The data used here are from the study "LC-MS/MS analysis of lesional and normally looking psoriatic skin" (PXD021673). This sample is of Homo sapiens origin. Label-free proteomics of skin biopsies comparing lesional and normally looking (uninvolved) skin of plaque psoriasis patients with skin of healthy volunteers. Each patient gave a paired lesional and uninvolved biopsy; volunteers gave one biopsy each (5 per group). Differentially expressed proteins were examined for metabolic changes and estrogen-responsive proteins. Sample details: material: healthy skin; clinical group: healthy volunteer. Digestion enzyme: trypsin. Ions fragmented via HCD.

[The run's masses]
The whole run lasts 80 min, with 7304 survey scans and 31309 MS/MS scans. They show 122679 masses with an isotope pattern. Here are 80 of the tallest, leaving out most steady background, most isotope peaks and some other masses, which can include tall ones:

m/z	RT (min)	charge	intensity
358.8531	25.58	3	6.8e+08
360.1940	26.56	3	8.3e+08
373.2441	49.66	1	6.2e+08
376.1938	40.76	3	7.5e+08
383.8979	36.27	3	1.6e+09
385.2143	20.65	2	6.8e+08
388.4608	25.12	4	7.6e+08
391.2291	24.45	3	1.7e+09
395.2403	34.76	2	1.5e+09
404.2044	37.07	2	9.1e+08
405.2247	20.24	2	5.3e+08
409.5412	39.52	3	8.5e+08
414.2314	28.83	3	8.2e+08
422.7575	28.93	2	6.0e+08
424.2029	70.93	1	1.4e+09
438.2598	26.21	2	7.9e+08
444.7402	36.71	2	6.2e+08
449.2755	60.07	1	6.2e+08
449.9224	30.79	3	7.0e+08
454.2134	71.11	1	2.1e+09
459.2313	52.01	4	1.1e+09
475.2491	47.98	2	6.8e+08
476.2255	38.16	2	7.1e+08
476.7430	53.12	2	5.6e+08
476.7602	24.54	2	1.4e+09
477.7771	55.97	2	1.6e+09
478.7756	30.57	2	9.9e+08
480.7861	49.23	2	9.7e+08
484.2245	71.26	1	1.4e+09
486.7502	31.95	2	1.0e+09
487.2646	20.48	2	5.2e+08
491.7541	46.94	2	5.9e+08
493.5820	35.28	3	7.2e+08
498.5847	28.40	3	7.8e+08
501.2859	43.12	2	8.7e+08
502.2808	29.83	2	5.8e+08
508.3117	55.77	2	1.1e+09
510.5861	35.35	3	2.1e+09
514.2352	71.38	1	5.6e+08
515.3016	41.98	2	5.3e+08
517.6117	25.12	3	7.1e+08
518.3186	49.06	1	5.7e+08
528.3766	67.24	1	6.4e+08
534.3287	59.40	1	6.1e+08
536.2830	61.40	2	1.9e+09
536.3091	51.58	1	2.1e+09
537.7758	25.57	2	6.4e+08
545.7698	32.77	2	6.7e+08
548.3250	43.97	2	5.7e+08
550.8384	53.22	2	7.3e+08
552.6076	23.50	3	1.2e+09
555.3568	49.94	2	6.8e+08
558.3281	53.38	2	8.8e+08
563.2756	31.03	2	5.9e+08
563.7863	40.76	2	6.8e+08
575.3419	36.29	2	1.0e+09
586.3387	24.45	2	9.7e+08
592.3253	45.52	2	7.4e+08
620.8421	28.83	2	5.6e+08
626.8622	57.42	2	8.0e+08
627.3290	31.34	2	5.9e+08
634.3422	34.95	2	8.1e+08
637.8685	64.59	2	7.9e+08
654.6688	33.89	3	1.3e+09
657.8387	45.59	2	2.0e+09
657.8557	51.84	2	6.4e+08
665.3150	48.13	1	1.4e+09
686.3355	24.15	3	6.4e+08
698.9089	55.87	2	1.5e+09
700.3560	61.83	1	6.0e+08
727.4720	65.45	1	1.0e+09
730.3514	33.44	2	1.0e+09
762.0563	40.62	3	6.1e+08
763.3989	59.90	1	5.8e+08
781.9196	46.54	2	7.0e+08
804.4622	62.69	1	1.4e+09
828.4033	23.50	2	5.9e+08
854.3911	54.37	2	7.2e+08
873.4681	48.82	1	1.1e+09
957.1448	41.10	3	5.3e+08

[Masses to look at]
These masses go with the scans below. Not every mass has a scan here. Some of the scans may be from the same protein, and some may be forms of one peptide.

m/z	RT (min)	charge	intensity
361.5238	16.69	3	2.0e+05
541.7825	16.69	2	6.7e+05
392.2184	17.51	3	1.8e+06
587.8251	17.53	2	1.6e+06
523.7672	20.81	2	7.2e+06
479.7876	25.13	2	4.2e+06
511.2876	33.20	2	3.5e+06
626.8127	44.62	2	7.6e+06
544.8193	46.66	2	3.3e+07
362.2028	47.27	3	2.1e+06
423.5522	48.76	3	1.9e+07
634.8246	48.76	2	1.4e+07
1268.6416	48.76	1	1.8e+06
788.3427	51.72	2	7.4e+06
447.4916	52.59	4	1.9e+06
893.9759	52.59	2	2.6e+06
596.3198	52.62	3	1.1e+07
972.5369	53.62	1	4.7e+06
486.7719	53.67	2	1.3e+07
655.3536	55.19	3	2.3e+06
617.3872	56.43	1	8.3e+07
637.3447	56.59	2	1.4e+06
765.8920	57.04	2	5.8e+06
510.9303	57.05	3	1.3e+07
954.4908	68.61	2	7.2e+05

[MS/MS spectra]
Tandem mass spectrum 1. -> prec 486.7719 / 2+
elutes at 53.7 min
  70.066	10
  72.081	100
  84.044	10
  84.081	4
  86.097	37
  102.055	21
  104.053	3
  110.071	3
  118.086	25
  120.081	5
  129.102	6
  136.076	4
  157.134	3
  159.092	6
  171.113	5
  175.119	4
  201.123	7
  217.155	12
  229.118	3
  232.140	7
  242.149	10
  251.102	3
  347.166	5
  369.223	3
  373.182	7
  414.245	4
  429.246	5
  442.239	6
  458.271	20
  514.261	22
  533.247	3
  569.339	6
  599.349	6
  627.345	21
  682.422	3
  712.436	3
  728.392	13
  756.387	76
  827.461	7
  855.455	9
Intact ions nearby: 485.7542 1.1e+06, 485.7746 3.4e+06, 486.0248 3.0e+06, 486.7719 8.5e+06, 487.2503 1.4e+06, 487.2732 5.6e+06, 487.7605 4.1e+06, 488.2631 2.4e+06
Rank 1: RDLEIEVV, 95%
Fragment ions: {"72.081": "immonium V", "84.044": "immonium E-H2O", "86.097": "immonium L/I", "102.055": "immonium E", "118.086": "y1", "201.123": "int DL-CO", "217.155": "y2", "229.118": "int DL", "514.261": "b4", "599.349": "a5", "627.345": "b5", "728.392": "a6", "756.387": "b6", "827.461": "a7", "855.455": "b7"}

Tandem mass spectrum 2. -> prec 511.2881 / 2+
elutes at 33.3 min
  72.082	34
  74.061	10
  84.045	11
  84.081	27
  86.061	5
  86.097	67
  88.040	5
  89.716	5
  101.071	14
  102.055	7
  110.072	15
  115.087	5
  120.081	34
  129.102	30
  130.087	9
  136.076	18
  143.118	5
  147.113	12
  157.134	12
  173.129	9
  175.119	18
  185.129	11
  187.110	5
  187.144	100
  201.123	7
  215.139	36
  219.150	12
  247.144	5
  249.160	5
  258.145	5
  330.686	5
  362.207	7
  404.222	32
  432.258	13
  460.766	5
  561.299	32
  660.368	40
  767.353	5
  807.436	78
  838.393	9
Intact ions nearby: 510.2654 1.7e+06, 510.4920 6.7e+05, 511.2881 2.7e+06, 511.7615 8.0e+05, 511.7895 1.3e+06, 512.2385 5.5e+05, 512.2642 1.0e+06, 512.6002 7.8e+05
Rank 1: TLFVEKER, 99%
Fragment ions: {"72.082": "immonium V", "74.061": "a1", "84.045": "immonium E-H2O", "84.081": "immonium K-NH3", "86.097": "immonium L/I", "102.055": "immonium E", "120.081": "immonium F", "175.119": "y1", "187.144": "a2", "215.139": "b2", "219.150": "int FV-CO", "247.144": "int FV", "258.145": "int EK", "330.686": "y5++", "362.207": "b3", "404.222": "y6++", "432.258": "y3", "460.766": "y7++", "561.299": "y4", "660.368": "y5", "807.436": "y6"}

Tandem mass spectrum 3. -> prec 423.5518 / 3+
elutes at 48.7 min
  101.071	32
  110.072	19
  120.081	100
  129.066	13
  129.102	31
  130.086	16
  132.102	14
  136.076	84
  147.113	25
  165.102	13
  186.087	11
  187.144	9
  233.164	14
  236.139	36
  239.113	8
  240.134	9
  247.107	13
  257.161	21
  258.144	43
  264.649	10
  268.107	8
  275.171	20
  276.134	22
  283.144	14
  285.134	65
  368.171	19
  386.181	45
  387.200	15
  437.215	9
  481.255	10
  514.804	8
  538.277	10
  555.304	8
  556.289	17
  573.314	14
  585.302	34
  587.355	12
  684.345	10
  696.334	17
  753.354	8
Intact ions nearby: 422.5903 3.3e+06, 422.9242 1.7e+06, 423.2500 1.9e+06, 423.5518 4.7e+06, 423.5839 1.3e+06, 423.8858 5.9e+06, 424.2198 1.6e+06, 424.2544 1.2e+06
Rank 1: FHTLGQYFQK, 99%
Fragment ions: {"101.071": "immonium Q", "110.072": "immonium H", "120.081": "immonium F", "129.102": "y1-H2O", "130.086": "y1-NH3", "136.076": "immonium Y", "147.113": "y1", "186.087": "int GQ", "239.113": "int HT", "257.161": "y2-H2O", "258.144": "y2-NH3", "275.171": "y2", "276.134": "int FQ", "285.134": "b2", "368.171": "b3-H2O", "386.181": "b3", "481.255": "b4-H2O", "538.277": "b5-H2O", "556.289": "b5", "585.302": "y4", "684.345": "b6", "696.334": "y5-NH3", "753.354": "y6-NH3"}

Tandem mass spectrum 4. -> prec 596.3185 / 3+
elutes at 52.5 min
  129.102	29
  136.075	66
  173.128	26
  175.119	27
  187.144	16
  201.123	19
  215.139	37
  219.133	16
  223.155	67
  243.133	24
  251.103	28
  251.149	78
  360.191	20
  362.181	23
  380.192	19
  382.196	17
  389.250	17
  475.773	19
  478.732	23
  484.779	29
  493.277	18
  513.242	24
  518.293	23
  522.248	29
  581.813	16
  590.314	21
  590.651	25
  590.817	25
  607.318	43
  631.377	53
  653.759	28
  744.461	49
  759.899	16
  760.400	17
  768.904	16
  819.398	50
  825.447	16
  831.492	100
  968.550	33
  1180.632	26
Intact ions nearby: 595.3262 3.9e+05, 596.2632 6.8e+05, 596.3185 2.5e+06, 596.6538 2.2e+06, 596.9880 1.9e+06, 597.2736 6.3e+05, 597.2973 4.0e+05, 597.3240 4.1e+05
Rank 1: HLEINPDHSIIETLR, 99%
Fragment ions: {"173.128": "int SI-CO", "175.119": "y1", "187.144": "int TL-CO", "201.123": "int SI", "215.139": "int TL", "223.155": "a2", "243.133": "int LE", "251.149": "b2", "362.181": "b3-H2O", "380.192": "b3", "389.250": "y3", "475.773": "y8-H2O++", "478.732": "b8++", "484.779": "y8++", "493.277": "b4", "513.242": "b9-H2O++", "518.293": "y4", "522.248": "b9++", "581.813": "y10-H2O++", "590.314": "precursor-H2O+++", "590.651": "precursor-H2O+++ M+1", "590.817": "y10++", "607.318": "b5", "631.377": "y5", "744.461": "y6", "759.899": "y13-H2O++", "760.400": "y13-H2O++ M+1", "768.904": "y13++", "819.398": "b7", "825.447": "y14++", "831.492": "y7", "968.550": "y8", "1180.632": "y10"}

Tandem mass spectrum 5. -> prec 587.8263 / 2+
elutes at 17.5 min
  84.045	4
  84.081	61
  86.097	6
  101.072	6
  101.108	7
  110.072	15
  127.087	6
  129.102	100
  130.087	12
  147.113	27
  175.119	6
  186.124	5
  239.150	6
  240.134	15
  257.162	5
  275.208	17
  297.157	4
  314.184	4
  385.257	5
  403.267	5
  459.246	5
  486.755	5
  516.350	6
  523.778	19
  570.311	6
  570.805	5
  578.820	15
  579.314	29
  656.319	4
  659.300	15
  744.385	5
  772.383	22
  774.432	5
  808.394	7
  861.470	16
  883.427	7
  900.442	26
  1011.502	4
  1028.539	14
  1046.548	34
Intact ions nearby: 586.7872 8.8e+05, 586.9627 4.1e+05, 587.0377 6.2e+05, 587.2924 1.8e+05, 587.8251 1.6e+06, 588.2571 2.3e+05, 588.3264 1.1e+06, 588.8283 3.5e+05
Rank 1: KGQSEEIQKK, 99%
Fragment ions: {"84.045": "immonium E-H2O", "84.081": "immonium K-NH3", "86.097": "immonium L/I", "101.072": "immonium Q", "101.108": "a1", "129.102": "y1-H2O", "130.087": "y1-NH3", "147.113": "y1", "186.124": "b2", "257.162": "int QK", "275.208": "y2", "297.157": "b3-NH3", "314.184": "b3", "385.257": "y3-H2O", "403.267": "y3", "486.755": "y8-NH3++", "516.350": "y4", "523.778": "y9++", "578.820": "precursor-H2O++", "579.314": "precursor-NH3++", "659.300": "b6", "744.385": "a7", "772.383": "b7", "774.432": "y6", "861.470": "y7", "900.442": "b8", "1011.502": "b9-NH3", "1028.539": "b9", "1046.548": "y9"}

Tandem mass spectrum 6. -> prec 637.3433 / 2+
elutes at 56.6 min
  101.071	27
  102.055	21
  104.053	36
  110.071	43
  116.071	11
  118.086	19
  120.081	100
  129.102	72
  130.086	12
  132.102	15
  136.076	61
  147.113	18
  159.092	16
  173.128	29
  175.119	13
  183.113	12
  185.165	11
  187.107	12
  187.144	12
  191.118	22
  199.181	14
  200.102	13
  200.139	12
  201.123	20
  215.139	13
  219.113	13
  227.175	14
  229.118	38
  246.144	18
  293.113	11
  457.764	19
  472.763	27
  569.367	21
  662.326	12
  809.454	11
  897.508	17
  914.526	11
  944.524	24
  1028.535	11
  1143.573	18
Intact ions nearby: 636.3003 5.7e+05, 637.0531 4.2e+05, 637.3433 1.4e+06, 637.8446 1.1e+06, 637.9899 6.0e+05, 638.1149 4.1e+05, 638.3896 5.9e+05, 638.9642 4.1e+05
Rank 1: KIVLDPSGSMNI, 80%
Fragment ions: {"104.053": "immonium M", "132.102": "y1", "229.118": "y2-NH3", "246.144": "y2", "569.367": "b5", "897.508": "b9", "1028.535": "b10"}

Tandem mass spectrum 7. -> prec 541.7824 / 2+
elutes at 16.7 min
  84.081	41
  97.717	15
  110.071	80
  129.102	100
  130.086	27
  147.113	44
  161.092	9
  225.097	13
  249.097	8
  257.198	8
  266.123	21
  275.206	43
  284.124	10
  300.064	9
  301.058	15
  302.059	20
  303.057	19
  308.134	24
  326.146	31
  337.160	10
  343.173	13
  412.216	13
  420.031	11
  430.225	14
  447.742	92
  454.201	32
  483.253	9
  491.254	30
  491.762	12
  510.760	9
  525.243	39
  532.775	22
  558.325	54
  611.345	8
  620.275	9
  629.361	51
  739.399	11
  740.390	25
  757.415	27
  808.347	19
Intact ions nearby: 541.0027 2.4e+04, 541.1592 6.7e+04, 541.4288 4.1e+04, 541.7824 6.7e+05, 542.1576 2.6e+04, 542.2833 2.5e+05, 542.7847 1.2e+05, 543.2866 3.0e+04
Rank 1: TSHQAPGEKK, 99%
Fragment ions: {"84.081": "immonium K-NH3", "110.071": "immonium H", "129.102": "y1-H2O", "130.086": "y1-NH3", "147.113": "y1", "161.092": "a2", "225.097": "int SH", "257.198": "y2-H2O", "266.123": "int HQ", "275.206": "y2", "284.124": "int PGE", "308.134": "b3-H2O", "326.146": "b3", "337.160": "int HQA", "412.216": "int PGEK", "447.742": "y8++", "454.201": "b4", "491.254": "y9++", "525.243": "b5", "532.775": "precursor-H2O++", "558.325": "y5", "611.345": "y6-H2O", "629.361": "y6", "739.399": "y7-H2O", "740.390": "y7-NH3", "757.415": "y7", "808.347": "b8"}

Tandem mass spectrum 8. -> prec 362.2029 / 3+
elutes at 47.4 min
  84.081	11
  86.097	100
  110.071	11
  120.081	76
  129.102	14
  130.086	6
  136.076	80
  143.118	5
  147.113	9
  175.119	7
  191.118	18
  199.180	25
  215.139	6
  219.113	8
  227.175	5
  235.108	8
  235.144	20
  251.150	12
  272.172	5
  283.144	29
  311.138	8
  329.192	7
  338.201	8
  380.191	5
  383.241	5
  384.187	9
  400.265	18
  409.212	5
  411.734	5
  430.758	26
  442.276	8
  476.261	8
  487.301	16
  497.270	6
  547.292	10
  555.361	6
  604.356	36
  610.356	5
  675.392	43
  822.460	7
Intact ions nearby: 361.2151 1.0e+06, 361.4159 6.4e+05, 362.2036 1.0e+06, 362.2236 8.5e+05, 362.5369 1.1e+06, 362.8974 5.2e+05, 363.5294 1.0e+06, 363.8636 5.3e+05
Rank 1: VYFAGFPRK, 99%
Fragment ions: {"84.081": "immonium K-NH3", "120.081": "immonium F", "129.102": "y1-H2O", "130.086": "y1-NH3", "136.076": "immonium Y", "147.113": "y1", "191.118": "int FA-CO", "219.113": "int FA", "235.144": "a2", "283.144": "int YF-CO", "311.138": "int YF", "338.201": "y6++", "383.241": "y3-NH3", "400.265": "y3", "411.734": "y7++", "604.356": "y5", "675.392": "y6", "822.460": "y7"}

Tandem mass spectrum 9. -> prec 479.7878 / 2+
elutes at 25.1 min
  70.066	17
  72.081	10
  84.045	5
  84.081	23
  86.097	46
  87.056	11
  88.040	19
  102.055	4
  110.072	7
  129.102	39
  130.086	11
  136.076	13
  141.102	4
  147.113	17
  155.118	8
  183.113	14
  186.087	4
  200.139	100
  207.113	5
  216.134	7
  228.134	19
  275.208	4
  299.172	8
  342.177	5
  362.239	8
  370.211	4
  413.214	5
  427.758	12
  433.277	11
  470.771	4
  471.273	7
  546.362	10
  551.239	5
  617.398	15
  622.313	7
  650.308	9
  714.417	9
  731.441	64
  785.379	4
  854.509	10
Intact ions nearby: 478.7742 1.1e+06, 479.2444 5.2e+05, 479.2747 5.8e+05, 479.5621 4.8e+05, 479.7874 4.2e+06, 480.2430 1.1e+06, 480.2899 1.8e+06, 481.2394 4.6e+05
Rank 1: NINALASKK, 99%
Fragment ions: {"84.081": "immonium K-NH3", "86.097": "immonium L/I", "87.056": "a1", "129.102": "y1-H2O", "130.086": "y1-NH3", "147.113": "y1", "186.087": "int NA", "200.139": "a2", "216.134": "int SK", "228.134": "b2", "275.208": "y2", "299.172": "int INA", "342.177": "b3", "362.239": "y3", "370.211": "int NALA", "413.214": "b4", "433.277": "y4", "471.273": "precursor-NH3++", "546.362": "y5", "617.398": "y6", "714.417": "y7-NH3", "731.441": "y7"}

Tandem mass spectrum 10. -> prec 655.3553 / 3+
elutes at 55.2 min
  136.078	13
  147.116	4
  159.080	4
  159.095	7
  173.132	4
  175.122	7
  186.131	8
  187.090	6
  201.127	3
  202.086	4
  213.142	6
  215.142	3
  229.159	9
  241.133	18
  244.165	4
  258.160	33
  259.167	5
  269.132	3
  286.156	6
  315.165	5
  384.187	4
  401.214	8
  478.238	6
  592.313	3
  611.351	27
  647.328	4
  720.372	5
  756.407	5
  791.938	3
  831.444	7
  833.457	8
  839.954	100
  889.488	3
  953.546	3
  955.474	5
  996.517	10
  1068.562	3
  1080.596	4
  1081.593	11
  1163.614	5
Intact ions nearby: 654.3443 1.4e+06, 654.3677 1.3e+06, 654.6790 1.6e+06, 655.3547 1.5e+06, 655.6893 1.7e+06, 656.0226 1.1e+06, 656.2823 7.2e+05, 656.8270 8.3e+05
Rank 1: WVPYRVPNNNLPIPER, 90%
Fragment ions: {"258.160": "a2", "286.156": "b2", "384.187": "y3-NH3", "401.214": "y3", "611.351": "y5", "831.444": "y14-NH3++", "839.954": "y14++", "889.488": "y15++", "1163.614": "y10"}

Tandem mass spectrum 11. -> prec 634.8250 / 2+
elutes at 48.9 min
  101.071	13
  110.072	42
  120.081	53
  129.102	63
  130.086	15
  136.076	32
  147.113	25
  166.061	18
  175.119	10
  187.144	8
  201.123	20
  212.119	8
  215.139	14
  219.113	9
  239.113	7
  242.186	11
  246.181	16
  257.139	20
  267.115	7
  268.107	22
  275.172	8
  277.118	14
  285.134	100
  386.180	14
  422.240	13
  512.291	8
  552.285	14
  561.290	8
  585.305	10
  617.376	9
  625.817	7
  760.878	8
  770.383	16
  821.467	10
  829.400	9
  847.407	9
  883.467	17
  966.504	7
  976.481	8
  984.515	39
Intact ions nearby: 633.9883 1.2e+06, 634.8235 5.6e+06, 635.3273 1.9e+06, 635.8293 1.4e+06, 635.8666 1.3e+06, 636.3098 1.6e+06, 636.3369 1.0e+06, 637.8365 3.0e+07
Same neutral mass as scan 3, in a different charge state and at about the same time. Recurring here: scan 3's b2, b3, y1, y2 and y4.
Rank 1: FHTLGQYFQK, 99%
Fragment ions: {"101.071": "immonium Q", "110.072": "immonium H", "120.081": "immonium F", "129.102": "y1-H2O", "130.086": "y1-NH3", "136.076": "immonium Y", "147.113": "y1", "187.144": "int TL-CO", "215.139": "int TL", "239.113": "int HT", "257.139": "a2", "275.172": "y2", "285.134": "b2", "386.180": "b3", "422.240": "y3", "552.285": "y9-H2O++", "561.290": "y9++", "585.305": "y4", "625.817": "precursor-H2O++", "770.383": "y6", "829.400": "b7-H2O", "847.407": "b7", "883.467": "y7", "966.504": "y8-H2O", "984.515": "y8"}

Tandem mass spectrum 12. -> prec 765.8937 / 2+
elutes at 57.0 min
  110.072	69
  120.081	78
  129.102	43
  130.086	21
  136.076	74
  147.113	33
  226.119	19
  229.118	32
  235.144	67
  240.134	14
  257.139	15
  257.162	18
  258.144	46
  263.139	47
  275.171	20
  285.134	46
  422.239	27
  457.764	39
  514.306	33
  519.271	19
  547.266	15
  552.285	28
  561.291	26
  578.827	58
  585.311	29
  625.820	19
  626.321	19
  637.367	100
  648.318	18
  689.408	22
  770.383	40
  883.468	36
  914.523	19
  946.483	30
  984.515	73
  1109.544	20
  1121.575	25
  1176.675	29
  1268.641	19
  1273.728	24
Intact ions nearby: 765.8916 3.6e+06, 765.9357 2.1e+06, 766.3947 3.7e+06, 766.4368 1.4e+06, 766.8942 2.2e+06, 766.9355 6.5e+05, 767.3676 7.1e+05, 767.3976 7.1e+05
Relative to scan 11, this peptide measures about 262.14 Da heavier. The peaks in common include scan 11's y1, y2, y3, y6, y7, y8 and y9++. Shifted by that mass: that scan's b2 to 547.266 (b4 here), b3 to 648.318 (b5 here), b7 to 1109.544 (b9 here).
Rank 1: YVFHTLGQYFQK, 99%
Fragment ions: {"110.072": "immonium H", "120.081": "immonium F", "129.102": "y1-H2O", "130.086": "y1-NH3", "136.076": "immonium Y", "147.113": "y1", "235.144": "a2", "257.139": "int FH-CO", "257.162": "y2-H2O", "258.144": "y2-NH3", "263.139": "b2", "275.171": "y2", "285.134": "int FH", "422.239": "y3", "519.271": "a4", "547.266": "b4", "552.285": "y9-H2O++", "561.291": "y9++", "625.820": "y10-H2O++", "626.321": "y10-H2O++ M+1", "648.318": "b5", "770.383": "y6", "883.468": "y7", "946.483": "b8", "984.515": "y8", "1109.544": "b9", "1121.575": "y9", "1268.641": "y10"}

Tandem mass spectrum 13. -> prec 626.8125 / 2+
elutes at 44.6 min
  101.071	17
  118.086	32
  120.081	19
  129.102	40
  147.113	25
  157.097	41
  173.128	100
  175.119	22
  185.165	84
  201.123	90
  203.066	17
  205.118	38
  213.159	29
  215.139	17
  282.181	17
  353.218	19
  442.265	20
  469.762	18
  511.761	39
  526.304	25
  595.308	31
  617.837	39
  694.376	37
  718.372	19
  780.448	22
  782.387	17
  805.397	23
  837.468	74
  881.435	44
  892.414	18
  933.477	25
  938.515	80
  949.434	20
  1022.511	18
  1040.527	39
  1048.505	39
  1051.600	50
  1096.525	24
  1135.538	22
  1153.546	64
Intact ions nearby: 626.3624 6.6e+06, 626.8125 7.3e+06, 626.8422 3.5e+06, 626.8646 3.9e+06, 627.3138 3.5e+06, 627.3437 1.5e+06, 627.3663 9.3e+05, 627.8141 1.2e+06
Rank 1: VGSQYRLEDSV, 99%
Fragment ions: {"101.071": "immonium Q", "118.086": "y1", "129.102": "a2", "157.097": "b2", "205.118": "y2", "718.372": "y6", "881.435": "y7", "933.477": "b8", "1048.505": "b9", "1096.525": "y9", "1135.538": "b10", "1153.546": "y10"}

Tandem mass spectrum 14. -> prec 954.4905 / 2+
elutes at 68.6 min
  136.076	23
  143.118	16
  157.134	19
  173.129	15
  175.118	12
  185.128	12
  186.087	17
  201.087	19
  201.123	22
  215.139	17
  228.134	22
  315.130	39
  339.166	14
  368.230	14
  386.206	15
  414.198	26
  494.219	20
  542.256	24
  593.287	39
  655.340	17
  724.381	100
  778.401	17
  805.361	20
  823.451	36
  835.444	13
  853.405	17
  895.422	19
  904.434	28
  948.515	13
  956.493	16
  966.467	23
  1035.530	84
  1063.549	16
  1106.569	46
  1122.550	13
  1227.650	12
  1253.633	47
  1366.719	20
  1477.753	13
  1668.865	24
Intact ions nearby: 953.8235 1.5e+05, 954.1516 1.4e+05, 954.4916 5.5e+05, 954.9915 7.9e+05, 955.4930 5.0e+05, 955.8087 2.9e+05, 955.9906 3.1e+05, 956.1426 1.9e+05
Rank 1: GGAEVQIFAPDVPQMHVI, 99%
Fragment ions: {"186.087": "b3", "201.087": "int AE", "228.134": "int VQ", "315.130": "b4", "368.230": "y3", "386.206": "a5", "414.198": "b5", "494.219": "int PQMH", "542.256": "b6", "593.287": "int PQMHV", "655.340": "b7", "724.381": "y6", "823.451": "y7", "1035.530": "y9", "1106.569": "y10", "1253.633": "y11", "1366.719": "y12", "1477.753": "y13-NH3"}

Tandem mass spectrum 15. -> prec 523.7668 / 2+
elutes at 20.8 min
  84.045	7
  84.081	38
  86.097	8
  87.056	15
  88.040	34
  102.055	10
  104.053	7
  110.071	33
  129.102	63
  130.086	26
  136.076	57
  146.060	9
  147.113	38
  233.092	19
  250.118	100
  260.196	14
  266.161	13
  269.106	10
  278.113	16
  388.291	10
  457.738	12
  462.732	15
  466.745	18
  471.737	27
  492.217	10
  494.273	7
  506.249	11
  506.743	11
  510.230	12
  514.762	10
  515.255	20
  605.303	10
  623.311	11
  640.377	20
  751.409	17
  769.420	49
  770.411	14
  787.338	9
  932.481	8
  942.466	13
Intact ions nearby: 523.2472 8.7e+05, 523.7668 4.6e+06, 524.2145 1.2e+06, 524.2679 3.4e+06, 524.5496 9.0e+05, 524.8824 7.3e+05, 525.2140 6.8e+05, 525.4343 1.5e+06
Rank 1: NYEDHKLK, 99%
Fragment ions: {"84.045": "immonium E-H2O", "84.081": "immonium K-NH3", "86.097": "immonium L/I", "87.056": "a1", "88.040": "immonium D", "102.055": "immonium E", "110.071": "immonium H", "129.102": "y1-H2O", "130.086": "y1-NH3", "136.076": "immonium Y", "147.113": "y1", "250.118": "a2", "260.196": "y2", "266.161": "int HK", "278.113": "b2", "388.291": "y3", "457.738": "y7-H2O++", "466.745": "y7++", "494.273": "int DHKL", "510.230": "int EDHK", "514.762": "precursor-H2O++", "515.255": "precursor-NH3++", "640.377": "y5", "751.409": "y6-H2O", "769.420": "y6", "787.338": "b6", "932.481": "y7"}

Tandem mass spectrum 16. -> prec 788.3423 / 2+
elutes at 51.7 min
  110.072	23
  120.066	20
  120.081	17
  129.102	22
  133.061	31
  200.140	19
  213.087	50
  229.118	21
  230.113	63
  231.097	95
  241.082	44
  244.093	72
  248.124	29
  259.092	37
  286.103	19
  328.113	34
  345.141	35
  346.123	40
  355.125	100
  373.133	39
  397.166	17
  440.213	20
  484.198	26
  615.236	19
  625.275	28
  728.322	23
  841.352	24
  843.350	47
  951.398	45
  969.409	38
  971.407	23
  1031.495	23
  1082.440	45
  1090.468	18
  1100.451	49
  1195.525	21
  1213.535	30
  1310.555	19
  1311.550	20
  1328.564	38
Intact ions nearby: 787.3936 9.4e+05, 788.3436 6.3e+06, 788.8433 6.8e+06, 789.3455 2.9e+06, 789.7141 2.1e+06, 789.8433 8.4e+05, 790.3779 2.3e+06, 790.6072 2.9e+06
Rank 1: EENLSMHQMLDQT, 99%
Fragment ions: {"110.072": "immonium H", "120.066": "y1", "229.118": "int LD", "230.113": "y2-H2O", "231.097": "a2", "241.082": "b2-H2O", "244.093": "int EN", "248.124": "y2", "259.092": "b2", "345.141": "a3", "346.123": "y3-NH3", "355.125": "b3-H2O", "373.133": "b3", "397.166": "int MHQ", "484.198": "int SMHQ", "841.352": "b7", "951.398": "b8-H2O", "969.409": "b8", "1082.440": "b9-H2O", "1090.468": "y9", "1100.451": "b9", "1195.525": "b10-H2O", "1213.535": "b10", "1310.555": "b11-H2O", "1311.550": "b11-H2O M+1", "1328.564": "b11"}

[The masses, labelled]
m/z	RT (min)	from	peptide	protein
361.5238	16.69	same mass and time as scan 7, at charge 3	TSHQAPGEKK	AZGP1
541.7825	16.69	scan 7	TSHQAPGEKK	AZGP1
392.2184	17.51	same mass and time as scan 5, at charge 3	KGQSEEIQKK	RPL24
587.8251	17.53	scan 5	KGQSEEIQKK	RPL24
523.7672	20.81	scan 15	NYEDHKLK	CFB
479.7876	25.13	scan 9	NINALASKK	CFB
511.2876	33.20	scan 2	TLFVEKER	HSP90AA1
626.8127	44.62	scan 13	VGSQYRLEDSV	CFB
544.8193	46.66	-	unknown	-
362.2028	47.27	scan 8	VYFAGFPRK	PROS1
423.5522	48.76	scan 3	FHTLGQYFQK	GPNMB
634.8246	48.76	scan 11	FHTLGQYFQK	GPNMB
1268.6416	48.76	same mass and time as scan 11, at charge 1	FHTLGQYFQK	GPNMB
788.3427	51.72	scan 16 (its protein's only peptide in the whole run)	EENLSMHQMLDQT	TPM1 (or a close relative) (rests on one peptide)
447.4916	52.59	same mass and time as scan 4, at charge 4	HLEINPDHSIIETLR	HSP90AA1
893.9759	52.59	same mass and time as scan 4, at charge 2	HLEINPDHSIIETLR	HSP90AA1
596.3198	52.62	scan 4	HLEINPDHSIIETLR	HSP90AA1
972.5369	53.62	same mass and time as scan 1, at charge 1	RDLEIEVV	CFB
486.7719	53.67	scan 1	RDLEIEVV	CFB
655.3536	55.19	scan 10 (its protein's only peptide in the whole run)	WVPYRVPNNNLPIPER	AEBP1 (rests on one peptide)
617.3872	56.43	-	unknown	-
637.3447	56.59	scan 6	KIVLDPSGSMNI (uncertain)	CFB, if the peptide is right
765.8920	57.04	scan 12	YVFHTLGQYFQK	GPNMB
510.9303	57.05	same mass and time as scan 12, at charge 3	YVFHTLGQYFQK	GPNMB
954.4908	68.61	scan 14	GGAEVQIFAPDVPQMHVI	GATD3

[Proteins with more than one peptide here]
- Scans 1, 9, 13 and 15: 4 peptides of Complement factor B (CFB, P00751). These scans cover residues 177-187, 343-350, 438-446 and 546-553 of its 764 residues. Scan 6 may belong here too.
- Scans 2 and 4: 2 peptides of Heat shock protein HSP 90-alpha (HSP90AA1, P07900). These scans cover residues 219-226 and 633-647 of its 732 residues.
- Scans 3, 11 and 12: 2 peptides of Transmembrane glycoprotein NMB (GPNMB, Q14956). These scans cover residues 175-186 of its 572 residues.